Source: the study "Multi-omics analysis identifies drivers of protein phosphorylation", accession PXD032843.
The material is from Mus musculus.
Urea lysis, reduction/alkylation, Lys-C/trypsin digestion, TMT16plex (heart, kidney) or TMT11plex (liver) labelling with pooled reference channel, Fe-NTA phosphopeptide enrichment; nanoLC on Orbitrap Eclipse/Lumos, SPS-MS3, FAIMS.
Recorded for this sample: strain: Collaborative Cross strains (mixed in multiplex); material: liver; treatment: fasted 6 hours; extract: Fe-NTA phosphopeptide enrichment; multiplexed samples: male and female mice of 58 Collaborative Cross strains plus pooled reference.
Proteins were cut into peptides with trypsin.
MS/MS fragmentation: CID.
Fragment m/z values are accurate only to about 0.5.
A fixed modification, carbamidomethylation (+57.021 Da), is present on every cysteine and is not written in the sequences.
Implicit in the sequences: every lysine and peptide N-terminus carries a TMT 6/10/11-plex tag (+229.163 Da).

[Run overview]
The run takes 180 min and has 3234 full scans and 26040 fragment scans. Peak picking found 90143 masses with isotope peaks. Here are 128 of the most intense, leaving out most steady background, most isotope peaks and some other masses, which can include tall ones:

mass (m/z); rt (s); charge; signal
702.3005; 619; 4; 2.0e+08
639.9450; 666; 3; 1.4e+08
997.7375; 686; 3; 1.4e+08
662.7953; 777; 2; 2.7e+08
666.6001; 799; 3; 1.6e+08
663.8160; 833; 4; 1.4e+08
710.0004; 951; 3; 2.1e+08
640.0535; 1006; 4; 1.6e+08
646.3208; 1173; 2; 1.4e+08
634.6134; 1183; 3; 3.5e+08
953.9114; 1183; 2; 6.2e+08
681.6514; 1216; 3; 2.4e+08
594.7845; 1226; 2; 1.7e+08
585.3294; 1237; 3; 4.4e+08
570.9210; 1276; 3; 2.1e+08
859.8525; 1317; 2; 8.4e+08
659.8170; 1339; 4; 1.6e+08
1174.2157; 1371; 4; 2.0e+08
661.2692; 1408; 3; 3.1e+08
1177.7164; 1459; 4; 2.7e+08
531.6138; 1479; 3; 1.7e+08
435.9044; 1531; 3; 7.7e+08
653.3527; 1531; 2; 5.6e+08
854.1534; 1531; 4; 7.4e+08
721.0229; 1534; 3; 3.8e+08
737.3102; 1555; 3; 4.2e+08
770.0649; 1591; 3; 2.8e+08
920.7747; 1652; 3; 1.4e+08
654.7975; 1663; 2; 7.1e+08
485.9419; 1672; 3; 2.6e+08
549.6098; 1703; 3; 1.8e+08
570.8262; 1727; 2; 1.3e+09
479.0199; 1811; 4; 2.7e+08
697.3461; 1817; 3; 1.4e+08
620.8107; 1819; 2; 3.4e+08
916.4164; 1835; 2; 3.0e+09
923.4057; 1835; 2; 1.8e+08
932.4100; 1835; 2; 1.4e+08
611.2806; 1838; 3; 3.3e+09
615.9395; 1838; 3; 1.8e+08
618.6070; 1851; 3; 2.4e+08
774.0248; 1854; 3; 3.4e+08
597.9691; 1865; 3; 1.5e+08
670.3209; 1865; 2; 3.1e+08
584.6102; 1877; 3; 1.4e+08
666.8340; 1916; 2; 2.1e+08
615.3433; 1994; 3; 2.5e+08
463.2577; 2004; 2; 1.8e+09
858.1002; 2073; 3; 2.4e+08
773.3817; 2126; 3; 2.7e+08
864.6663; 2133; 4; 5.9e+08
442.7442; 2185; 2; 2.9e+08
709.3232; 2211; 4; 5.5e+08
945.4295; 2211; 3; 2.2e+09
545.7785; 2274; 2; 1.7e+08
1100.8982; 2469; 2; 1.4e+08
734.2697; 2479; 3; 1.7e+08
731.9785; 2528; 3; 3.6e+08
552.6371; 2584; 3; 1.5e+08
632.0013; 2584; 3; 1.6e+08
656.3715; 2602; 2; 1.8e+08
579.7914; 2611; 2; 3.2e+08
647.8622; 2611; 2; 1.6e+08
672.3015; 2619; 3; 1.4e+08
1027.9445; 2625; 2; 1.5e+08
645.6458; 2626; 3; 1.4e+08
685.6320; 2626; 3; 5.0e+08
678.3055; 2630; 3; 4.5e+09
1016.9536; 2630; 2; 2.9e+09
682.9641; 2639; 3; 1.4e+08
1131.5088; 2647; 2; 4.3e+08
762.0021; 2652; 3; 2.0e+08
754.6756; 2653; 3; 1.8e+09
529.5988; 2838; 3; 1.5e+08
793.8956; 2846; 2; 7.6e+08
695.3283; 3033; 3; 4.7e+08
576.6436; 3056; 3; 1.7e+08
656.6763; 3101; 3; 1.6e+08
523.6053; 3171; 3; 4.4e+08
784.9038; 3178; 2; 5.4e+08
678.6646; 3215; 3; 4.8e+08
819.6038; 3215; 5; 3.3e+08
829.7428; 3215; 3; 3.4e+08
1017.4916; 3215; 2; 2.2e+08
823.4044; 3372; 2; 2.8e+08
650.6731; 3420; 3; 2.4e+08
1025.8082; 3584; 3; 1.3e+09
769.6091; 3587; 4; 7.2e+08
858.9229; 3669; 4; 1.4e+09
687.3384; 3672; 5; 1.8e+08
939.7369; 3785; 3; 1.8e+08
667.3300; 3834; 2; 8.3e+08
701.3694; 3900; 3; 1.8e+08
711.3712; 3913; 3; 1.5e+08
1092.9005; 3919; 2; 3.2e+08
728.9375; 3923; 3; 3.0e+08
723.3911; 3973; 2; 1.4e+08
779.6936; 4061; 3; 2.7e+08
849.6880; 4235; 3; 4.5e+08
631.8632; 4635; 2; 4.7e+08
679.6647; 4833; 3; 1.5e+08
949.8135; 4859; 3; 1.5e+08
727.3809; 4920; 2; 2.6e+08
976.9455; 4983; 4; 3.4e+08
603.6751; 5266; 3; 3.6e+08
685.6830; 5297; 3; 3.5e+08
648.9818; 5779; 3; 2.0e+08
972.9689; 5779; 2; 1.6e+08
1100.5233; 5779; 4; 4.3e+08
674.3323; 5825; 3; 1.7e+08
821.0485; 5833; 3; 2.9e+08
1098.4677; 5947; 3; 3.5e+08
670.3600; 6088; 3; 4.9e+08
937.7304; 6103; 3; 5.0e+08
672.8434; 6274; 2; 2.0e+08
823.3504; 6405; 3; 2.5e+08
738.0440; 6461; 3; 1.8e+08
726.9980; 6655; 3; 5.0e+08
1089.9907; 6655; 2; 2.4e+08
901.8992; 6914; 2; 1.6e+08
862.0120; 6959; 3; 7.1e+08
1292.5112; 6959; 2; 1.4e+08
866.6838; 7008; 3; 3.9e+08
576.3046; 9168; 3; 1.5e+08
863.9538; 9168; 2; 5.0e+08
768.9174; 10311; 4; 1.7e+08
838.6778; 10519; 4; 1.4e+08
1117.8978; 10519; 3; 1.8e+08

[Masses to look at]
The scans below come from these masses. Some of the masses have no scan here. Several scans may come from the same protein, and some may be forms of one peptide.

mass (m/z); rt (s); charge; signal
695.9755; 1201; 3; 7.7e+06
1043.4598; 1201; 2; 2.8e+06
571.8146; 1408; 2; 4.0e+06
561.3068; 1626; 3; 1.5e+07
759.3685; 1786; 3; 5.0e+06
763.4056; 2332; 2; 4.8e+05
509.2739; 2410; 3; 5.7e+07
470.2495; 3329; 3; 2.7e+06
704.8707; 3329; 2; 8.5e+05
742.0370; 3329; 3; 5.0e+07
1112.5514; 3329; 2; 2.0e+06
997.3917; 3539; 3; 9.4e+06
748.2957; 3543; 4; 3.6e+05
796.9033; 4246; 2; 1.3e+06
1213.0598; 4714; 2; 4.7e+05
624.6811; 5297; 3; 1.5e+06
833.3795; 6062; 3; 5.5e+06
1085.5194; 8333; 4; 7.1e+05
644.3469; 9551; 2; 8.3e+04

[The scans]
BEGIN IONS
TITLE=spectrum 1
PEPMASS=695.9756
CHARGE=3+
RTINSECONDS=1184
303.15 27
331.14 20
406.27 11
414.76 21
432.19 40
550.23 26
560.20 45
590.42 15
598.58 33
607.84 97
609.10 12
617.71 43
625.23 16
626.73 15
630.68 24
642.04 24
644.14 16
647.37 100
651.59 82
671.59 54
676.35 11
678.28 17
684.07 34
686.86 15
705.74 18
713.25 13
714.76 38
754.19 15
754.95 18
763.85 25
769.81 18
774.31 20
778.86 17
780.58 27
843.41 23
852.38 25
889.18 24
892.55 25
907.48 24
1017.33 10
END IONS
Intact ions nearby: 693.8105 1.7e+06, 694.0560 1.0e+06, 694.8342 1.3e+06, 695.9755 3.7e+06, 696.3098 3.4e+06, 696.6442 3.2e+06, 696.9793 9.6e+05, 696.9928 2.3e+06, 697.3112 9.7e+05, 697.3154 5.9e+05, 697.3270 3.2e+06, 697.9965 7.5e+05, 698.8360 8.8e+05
Leading candidate: T(+79.97)PSQEGCQDLTQEQR (0.50) or TPS(+79.97)QEGCQDLTQEQR (0.45)
Same sequence; the site is what is uncertain.
Marked peaks (top candidate):
607.84,b9-H3PO4(2+)
560.20,y4
617.71,y10(2+)
432.19,y3
714.76,b11-H3PO4(2+)
303.15,y2
550.23,b8-H3PO4(2+)
763.85,b11(2+)
892.55,b13(2+)
852.38,b5
907.48,b14-H3PO4(2+)
843.41,b13-H3PO4(2+)
774.31,y6
331.14,y5(2+)
754.95,b11-H2O(2+)
778.86,b12-H3PO4(2+)
625.23,b4-H3PO4
590.42,b8-H2O(2+)
713.25,b10(2+)
1017.33,y8

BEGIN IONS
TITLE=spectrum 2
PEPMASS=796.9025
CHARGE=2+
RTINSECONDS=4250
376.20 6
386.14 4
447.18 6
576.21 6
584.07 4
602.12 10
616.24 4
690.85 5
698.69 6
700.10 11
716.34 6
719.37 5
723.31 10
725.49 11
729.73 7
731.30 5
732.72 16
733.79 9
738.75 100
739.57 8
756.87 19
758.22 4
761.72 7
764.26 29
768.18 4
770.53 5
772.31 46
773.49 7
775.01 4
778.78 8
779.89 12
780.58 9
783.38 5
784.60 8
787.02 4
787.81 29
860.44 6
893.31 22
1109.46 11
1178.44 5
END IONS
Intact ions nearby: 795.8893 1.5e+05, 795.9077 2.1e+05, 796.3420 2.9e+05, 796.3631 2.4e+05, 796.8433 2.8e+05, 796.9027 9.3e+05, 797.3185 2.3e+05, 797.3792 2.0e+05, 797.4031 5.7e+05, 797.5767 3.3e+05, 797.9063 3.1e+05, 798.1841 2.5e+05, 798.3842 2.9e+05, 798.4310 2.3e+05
Leading candidate: SS(+79.97)TDLGFEAK (0.55) or S(+79.97)STDLGFEAK (0.35)
Same sequence; the site is what is uncertain.
Marked peaks (top candidate):
772.31,b6-H3PO4
787.81,precursor-H2O(2+)
893.31,y6
1109.46,y8
700.10,b4
723.31,y4
602.12,b4-H3PO4
773.49,b6-H3PO4 13C
376.20,y1
447.18,y2
576.21,y3
1178.44,y9-H3PO4
386.14,b2-H3PO4

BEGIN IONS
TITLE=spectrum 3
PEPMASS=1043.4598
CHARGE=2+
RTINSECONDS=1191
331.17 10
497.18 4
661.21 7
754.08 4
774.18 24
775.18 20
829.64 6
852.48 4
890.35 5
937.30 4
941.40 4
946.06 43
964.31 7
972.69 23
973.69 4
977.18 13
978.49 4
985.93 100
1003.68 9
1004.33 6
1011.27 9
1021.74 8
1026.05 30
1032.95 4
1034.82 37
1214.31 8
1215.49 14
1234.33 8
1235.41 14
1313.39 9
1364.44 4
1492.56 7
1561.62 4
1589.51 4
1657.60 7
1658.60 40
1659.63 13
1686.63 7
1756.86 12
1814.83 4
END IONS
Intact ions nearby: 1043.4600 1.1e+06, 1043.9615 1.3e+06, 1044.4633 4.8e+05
Leading candidate: TPS(+79.97)QEGCQDLTQEQR (0.85) or T(+79.97)PSQEGCQDLTQEQR (0.05)
Same sequence; the site is what is uncertain.
Marked peaks (top candidate):
1658.60,y13
1034.82,precursor-H2O(2+)
774.18,y6
1659.63,y13 13C
331.17,b1
1214.31,b9-H3PO4
1234.33,y10
1657.60,y14-H3PO4
661.21,y5
497.18,b3-H3PO4

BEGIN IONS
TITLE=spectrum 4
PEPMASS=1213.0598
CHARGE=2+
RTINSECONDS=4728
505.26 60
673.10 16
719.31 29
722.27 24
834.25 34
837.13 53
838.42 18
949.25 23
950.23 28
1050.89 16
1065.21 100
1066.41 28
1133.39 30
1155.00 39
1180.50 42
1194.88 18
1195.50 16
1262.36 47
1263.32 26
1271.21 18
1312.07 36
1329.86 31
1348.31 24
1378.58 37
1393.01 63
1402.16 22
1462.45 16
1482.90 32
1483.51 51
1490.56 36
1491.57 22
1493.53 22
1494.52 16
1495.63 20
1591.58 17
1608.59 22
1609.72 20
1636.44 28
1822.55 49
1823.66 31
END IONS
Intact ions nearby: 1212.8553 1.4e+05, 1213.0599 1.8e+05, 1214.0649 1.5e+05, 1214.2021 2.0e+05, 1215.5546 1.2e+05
Leading candidate: LLHEDLDES(+79.97)DDDVDEK (0.99)
Marked peaks:
1065.21,b7
505.26,y2
837.13,b5
1822.55,b14-H3PO4
1262.36,y9-H3PO4
1378.58,b10-H3PO4
1490.56,y11-H3PO4
834.25,y5
1823.66,b14-H3PO4 13C
1133.39,y8-H3PO4
719.31,y4
950.23,b6
1263.32,y9-H3PO4 13C
722.27,b4
949.25,y6
1491.57,y11-H3PO4 13C
1493.53,b11-H3PO4
1608.59,b12-H3PO4
1609.72,b12-H3PO4 13C
1591.58,b11
1494.52,b11-H3PO4 13C

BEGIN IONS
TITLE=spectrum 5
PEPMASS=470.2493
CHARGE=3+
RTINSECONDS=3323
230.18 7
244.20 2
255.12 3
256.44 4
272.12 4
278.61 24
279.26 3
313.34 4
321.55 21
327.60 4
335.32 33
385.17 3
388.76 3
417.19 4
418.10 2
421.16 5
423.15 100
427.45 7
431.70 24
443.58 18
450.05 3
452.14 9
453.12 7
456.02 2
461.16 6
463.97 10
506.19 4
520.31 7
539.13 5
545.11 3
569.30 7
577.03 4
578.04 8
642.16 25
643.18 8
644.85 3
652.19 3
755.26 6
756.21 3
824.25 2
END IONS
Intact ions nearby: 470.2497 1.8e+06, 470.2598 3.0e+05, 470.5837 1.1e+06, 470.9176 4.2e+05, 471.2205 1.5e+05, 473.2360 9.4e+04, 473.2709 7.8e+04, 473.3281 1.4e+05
Leading candidate: RTS(+79.97)LPCIPR (0.95)
Marked peaks:
335.32,b4-H3PO4(2+)
642.16,y5
278.61,b3-H3PO4(2+)
321.55,y5(2+)
463.97,b6-H3PO4(2+)
643.18,y5 13C
520.31,b7-H3PO4(2+)
755.26,y6
272.12,y2
545.11,y4
385.17,y3
756.21,y6 13C
824.25,y7-H3PO4

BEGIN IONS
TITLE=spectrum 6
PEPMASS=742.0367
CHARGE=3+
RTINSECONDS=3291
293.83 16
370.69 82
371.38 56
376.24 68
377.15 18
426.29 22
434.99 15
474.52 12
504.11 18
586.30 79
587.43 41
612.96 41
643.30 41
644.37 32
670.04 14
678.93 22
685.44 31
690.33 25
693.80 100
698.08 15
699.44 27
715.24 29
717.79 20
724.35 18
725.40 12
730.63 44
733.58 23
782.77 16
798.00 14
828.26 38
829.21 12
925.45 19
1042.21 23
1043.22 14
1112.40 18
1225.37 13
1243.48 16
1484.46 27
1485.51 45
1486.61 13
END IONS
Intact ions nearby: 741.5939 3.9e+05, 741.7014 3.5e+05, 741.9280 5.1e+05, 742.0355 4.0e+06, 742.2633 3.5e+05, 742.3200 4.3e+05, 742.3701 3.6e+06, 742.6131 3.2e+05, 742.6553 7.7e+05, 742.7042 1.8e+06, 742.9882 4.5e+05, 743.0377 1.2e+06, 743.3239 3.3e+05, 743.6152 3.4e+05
Leading candidate: SQS(+79.97)GEDESLNQPGPIK (0.55) or S(+79.97)QSGEDESLNQPGPIK (0.20) or SQSGEDES(+79.97)LNQPGPIK (0.15)
Same sequence; the site is what is uncertain.
Marked peaks (top candidate):
693.80,b11-H3PO4(2+)
370.69,y5(2+)
586.30,y3
376.24,y1
643.30,y4
612.96,b9-H2O(2+)
587.43,y3 13C
1484.46,b11
1042.21,b7
678.93,b10(2+)
377.15,y1 13C
293.83,y3(2+)
434.99,y6(2+)
1043.22,b7 13C
798.00,y13-H2O(2+)
1225.37,b9-NH3

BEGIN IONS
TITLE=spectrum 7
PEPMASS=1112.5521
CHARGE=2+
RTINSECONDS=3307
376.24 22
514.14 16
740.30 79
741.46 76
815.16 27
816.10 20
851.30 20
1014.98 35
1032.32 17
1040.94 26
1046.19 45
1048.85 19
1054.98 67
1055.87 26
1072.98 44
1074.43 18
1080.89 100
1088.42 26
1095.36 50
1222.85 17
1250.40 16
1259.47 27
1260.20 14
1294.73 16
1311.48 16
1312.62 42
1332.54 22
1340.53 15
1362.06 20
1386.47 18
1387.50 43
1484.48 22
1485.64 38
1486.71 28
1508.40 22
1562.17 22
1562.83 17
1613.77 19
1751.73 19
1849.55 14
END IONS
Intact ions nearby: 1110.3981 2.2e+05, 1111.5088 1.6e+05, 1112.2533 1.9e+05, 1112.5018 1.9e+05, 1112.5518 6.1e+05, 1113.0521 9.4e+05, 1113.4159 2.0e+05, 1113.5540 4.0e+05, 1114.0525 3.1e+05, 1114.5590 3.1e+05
Leading candidate: SQS(+79.97)GEDESLNQPGPIK (0.50) or S(+79.97)QSGEDESLNQPGPIK (0.35)
Same sequence; the site is what is uncertain.
Marked peaks (top candidate):
740.30,y5
1095.36,y8
815.16,b6-H3PO4
376.24,y1
1484.48,b11
851.30,y6-NH3
1386.47,b11-H3PO4
514.14,b3-H3PO4
1294.73,y10-NH3
1311.48,y10

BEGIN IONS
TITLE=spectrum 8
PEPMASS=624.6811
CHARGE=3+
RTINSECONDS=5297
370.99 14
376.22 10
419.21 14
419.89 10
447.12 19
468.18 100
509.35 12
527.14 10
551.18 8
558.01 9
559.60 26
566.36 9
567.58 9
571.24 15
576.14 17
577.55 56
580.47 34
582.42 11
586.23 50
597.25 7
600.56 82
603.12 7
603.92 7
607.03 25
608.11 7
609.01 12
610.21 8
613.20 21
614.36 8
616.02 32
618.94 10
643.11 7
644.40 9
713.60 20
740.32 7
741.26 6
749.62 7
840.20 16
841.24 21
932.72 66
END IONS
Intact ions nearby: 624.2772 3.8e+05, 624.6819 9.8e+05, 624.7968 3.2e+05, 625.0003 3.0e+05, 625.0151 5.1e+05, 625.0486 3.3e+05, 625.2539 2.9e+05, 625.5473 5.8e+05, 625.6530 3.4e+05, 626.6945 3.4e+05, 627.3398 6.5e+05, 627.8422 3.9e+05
Leading candidate: DPLTTT(+79.97)PPPPVAK (0.85) or DPLTT(+79.97)TPPPPVAK (0.05)
Same sequence; the site is what is uncertain.
Marked peaks (top candidate):
468.18,y7(2+)
713.60,b11(2+)
447.12,y2
370.99,y5(2+)
419.21,y6(2+)
509.35,b7-H2O(2+) or y8-H3PO4(2+)
609.01,y9(2+)
618.94,precursor-H2O(3+)
376.22,y1
566.36,b9-H3PO4(2+)

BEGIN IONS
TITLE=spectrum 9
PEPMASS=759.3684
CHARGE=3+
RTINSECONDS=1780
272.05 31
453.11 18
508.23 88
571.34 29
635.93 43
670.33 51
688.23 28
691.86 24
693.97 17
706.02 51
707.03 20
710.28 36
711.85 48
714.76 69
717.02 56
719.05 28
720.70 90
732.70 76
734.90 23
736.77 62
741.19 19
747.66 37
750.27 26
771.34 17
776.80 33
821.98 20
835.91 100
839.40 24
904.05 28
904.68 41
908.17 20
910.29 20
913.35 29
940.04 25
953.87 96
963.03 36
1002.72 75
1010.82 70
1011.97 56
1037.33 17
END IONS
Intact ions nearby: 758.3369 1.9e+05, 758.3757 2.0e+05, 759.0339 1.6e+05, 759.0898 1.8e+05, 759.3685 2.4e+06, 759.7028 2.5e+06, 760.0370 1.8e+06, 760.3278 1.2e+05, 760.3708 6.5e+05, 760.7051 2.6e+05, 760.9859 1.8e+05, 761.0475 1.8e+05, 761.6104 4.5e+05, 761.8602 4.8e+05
Leading candidate: EIQNGTLRES(+79.97)DSEHVPR (0.80) or EIQNGTLRESDS(+79.97)EHVPR (0.15)
Same sequence; the site is what is uncertain.
Marked peaks (top candidate):
835.91,b13-H3PO4(2+)
953.87,b14(2+) or b15-H3PO4(2+)
508.23,y4
1002.72,b16-H3PO4(2+) or b15(2+)
670.33,b10-H3PO4(2+)
635.93,b9(2+)
904.68,b14-H3PO4(2+)
776.80,b11(2+)
272.05,y2
571.34,b8(2+)
719.05,b10(2+)
839.40,y7
771.34,b5
693.97,y11-H2O(2+)
1037.33,y9-H3PO4

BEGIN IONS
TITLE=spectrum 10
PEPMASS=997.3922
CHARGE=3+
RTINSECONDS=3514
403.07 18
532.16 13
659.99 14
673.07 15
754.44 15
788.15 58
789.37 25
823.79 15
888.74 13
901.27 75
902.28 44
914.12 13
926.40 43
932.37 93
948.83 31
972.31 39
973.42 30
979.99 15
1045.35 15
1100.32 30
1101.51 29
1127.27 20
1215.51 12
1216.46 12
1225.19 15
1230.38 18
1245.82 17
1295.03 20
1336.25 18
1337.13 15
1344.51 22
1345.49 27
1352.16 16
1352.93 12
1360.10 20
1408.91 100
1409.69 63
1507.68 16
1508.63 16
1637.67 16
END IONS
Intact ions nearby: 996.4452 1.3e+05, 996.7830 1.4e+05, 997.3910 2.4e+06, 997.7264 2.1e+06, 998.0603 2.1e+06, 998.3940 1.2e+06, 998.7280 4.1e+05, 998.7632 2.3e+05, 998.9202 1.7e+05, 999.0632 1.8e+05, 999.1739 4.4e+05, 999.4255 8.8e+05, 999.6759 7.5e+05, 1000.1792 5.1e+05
Leading candidate: TEEAGALAQDEYEEDS(+79.97)S(+79.97)DEEDIR (0.95)
Marked peaks:
1408.91,b22(2+)
901.27,b7
788.15,b6
902.28,b7 13C
972.31,b8
973.42,b8 13C
1100.32,b9
1344.51,b11
1127.27,y9-H3PO4
1336.25,y10-H2O
1230.38,b19(2+)
403.07,y3
1245.82,b20-H3PO4(2+)
1507.68,b12
1508.63,b12 13C
1352.16,b21(2+)
754.44,b12(2+)
1045.35,y16(2+)
1337.13,y10-H2O 13C
673.07,b11(2+)
1225.19,y9
823.79,y12(2+)
888.74,y13(2+)
532.16,y4
1215.51,b10

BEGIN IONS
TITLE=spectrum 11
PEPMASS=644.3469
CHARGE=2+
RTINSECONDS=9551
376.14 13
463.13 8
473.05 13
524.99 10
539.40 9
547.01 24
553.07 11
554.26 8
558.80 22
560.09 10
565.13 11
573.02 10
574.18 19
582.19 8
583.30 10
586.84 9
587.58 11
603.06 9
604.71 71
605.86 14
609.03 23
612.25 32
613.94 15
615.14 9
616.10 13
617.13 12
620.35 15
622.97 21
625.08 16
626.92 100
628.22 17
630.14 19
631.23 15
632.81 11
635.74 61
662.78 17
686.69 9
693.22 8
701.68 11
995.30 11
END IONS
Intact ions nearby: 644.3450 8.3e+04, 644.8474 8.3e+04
Leading candidate: not identified

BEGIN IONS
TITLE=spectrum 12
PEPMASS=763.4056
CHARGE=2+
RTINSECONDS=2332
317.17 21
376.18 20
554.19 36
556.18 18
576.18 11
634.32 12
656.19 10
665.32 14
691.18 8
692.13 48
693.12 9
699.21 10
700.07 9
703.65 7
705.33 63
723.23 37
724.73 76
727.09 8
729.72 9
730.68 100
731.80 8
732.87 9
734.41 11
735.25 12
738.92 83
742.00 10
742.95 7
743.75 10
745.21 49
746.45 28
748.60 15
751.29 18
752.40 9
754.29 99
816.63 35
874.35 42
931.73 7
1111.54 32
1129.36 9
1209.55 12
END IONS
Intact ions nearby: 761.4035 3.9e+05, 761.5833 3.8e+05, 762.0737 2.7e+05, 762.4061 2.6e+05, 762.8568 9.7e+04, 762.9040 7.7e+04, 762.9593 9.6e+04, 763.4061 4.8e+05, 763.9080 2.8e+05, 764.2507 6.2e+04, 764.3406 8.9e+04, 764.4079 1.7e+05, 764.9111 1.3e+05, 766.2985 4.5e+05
Leading candidate: SPGT(+79.97)GAGLAEK (0.55) or S(+79.97)PGTGAGLAEK (0.45)
Same sequence; the site is what is uncertain.
Marked peaks (top candidate):
754.29,precursor-H2O(2+)
874.35,y7
554.19,b4-H3PO4
1111.54,y10-H3PO4
317.17,b1
376.18,y1
634.32,b4-H2O
1209.55,y10
576.18,y3
691.18,b5-H2O

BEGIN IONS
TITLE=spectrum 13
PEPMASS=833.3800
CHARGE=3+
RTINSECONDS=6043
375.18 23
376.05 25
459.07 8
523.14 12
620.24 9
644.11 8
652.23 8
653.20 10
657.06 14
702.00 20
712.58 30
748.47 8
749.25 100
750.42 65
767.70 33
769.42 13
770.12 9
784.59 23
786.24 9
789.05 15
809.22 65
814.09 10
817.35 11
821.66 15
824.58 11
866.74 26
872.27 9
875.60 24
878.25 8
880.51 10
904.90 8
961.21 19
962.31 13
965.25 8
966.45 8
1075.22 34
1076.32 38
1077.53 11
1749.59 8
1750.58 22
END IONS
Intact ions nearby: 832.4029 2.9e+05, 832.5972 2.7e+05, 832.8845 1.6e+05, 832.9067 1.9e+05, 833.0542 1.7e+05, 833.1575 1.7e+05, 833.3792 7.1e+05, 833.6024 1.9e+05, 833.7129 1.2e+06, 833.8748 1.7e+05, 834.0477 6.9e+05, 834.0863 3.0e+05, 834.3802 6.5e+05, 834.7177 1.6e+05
Leading candidate: SQS(+79.97)TTFNPDDMSEPEFK (0.40) or S(+79.97)QSTTFNPDDMSEPEFK (0.30) or SQST(+79.97)TFNPDDMSEPEFK (0.15) or SQSTT(+79.97)FNPDDMSEPEFK (0.05)
Same sequence; the site is what is uncertain.
Marked peaks (top candidate):
749.25,y4
1075.22,b7
767.70,b11(2+)
712.58,y10(2+)
376.05,y1
875.60,b13(2+)
375.18,y4(2+)
702.00,b10(2+)
961.21,b6
962.31,b6 13C
769.42,y11(2+)
523.14,y2
814.09,b5
653.20,b10-H3PO4(2+)
786.24,a5
644.11,b9(2+)
878.25,y5
1749.59,b13
965.25,y6
652.23,y3

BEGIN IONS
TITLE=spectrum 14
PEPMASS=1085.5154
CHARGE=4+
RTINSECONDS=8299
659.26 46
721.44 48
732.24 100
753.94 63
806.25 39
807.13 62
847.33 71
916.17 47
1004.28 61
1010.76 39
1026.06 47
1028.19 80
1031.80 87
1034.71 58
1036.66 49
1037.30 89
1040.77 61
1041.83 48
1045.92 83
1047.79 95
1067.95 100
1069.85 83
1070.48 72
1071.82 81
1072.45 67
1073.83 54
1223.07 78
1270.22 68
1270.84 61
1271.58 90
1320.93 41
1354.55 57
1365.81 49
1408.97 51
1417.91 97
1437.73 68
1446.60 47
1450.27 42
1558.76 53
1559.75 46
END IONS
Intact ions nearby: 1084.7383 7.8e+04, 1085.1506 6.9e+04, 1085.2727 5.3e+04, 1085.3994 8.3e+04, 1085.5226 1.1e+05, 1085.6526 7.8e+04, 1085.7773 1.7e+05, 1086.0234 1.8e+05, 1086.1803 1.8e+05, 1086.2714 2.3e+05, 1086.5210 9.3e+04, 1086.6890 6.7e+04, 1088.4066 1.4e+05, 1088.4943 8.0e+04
Leading candidate: none found

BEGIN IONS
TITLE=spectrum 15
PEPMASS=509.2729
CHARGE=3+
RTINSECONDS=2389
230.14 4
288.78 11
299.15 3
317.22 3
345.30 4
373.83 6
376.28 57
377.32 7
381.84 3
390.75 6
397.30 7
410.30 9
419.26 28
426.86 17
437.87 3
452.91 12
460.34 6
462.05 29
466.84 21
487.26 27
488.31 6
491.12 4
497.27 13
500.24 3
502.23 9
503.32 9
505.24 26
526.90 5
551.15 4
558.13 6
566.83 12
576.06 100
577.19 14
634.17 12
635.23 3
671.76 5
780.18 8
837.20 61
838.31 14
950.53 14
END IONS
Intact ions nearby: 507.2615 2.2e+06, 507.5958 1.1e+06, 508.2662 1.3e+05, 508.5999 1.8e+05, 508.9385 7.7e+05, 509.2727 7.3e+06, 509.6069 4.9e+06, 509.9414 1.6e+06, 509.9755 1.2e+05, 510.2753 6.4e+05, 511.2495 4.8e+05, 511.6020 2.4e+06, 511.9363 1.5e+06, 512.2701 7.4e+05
Leading candidate: S(+79.97)PGTGAGLAEK (0.95)
Marked peaks:
576.06,b10(2+) or y3
837.20,b7
376.28,y1
462.05,b9-H3PO4(2+)
419.26,b7(2+)
487.26,y2-H2O
505.24,y2
466.84,b8-H2O(2+)
426.86,b8-H3PO4(2+)
950.53,b8
838.31,b7 13C
566.83,b10-H2O(2+)
634.17,b4-H2O
288.78,y3(2+)
502.23,b9-H2O(2+)
410.30,b7-H2O(2+)
780.18,b6
397.30,b1
377.32,y1 13C
390.75,b6(2+)
373.83,y5(2+)
526.90,b10-H3PO4(2+)
345.30,y4(2+)
551.15,b3
437.87,y7(2+)
381.84,b6-H2O(2+)
635.23,b4-H2O 13C

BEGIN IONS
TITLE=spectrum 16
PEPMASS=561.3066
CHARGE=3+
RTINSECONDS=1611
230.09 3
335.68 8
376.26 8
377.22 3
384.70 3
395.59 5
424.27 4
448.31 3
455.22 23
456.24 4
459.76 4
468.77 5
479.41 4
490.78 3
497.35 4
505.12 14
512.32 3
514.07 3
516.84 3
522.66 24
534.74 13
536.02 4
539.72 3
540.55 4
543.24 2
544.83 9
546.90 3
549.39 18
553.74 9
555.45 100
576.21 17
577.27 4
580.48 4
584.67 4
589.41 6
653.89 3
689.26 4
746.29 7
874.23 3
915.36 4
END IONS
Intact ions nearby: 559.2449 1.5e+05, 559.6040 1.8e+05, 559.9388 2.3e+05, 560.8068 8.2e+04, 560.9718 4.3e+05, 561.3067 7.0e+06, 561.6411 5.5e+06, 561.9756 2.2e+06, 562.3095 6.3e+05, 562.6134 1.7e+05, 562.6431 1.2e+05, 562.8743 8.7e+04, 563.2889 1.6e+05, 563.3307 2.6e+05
Compared with scan 15, the neutral mass is about 156.10 Da heavier. The peaks in common include that scan's y1 and y2. Moved by the same mass, divided by the ion's charge: that scan's b6(2+) to 468.77 (b7(2+) here), b7(2+) to 497.35 (b8(2+) here).
Leading candidate: RSPGT(+79.97)GAGLAEK (0.60) or RS(+79.97)PGTGAGLAEK (0.40)
Same sequence; the site is what is uncertain.
Marked peaks (top candidate):
555.45,precursor-H2O(3+)
455.22,b2-H2O
576.21,y3
505.12,y2
553.74,b9(2+)
544.83,b9-H2O(2+)
376.26,y1
746.29,y5
589.41,b10(2+)
468.77,b7(2+)
497.35,b8(2+)
689.26,y4
577.27,y3 13C
653.89,b11(2+)
448.31,b8-H3PO4(2+)

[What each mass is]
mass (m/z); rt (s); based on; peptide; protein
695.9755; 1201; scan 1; T(+79.97)PSQEGCQDLTQEQR (site uncertain); Pex1
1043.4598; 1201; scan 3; TPS(+79.97)QEGCQDLTQEQR (site uncertain); Pex1
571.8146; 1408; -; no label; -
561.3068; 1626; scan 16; RSPGT(+79.97)GAGLAEK (site uncertain); Gjb1
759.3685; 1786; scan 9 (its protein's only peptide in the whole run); EIQNGTLRES(+79.97)DSEHVPR (site uncertain); Ktn1 (rests on one peptide)
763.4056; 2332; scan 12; SPGT(+79.97)GAGLAEK (site uncertain); Gjb1
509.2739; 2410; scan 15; S(+79.97)PGTGAGLAEK; Gjb1
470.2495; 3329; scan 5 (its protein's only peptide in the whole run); RTS(+79.97)LPCIPR; Pde3a (rests on one peptide)
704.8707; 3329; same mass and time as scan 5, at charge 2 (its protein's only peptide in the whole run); RTS(+79.97)LPCIPR; Pde3a (rests on one peptide)
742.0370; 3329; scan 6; SQS(+79.97)GEDESLNQPGPIK (site uncertain); Pex1
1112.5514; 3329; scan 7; SQS(+79.97)GEDESLNQPGPIK (site uncertain); Pex1
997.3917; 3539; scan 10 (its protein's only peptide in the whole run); TEEAGALAQDEYEEDS(+79.97)S(+79.97)DEEDIR; Bop1 (rests on one peptide)
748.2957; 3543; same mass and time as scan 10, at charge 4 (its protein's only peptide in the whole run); TEEAGALAQDEYEEDS(+79.97)S(+79.97)DEEDIR; Bop1 (rests on one peptide)
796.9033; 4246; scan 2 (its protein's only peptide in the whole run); SS(+79.97)TDLGFEAK (site uncertain); Gramd1c (rests on one peptide)
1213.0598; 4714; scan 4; LLHEDLDES(+79.97)DDDVDEK; Asap2
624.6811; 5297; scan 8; DPLTTT(+79.97)PPPPVAK (site uncertain); Asap2
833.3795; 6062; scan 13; SQS(+79.97)TTFNPDDMSEPEFK (site uncertain); Ppfibp1
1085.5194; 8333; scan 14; no label; -
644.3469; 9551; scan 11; no label; -

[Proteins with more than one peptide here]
- Scans 1, 3, 6 and 7: 2 peptides of Peroxisomal ATPase PEX1 (Pex1, Q5BL07). These scans cover residues 1180-1194 and 1210-1225 of its 1284 residues.
- Scans 4 and 8: 2 peptides of Arf-GAP with SH3 domain, ANK repeat and PH domain-containing protein 2 (Asap2, Q7SIG6). These scans cover residues 696-711 and 798-810 of its 958 residues.
- Scans 12, 15 and 16: 2 peptides of Gap junction beta-1 protein (Gjb1, P28230). These scans cover residues 265-276 of its 283 residues.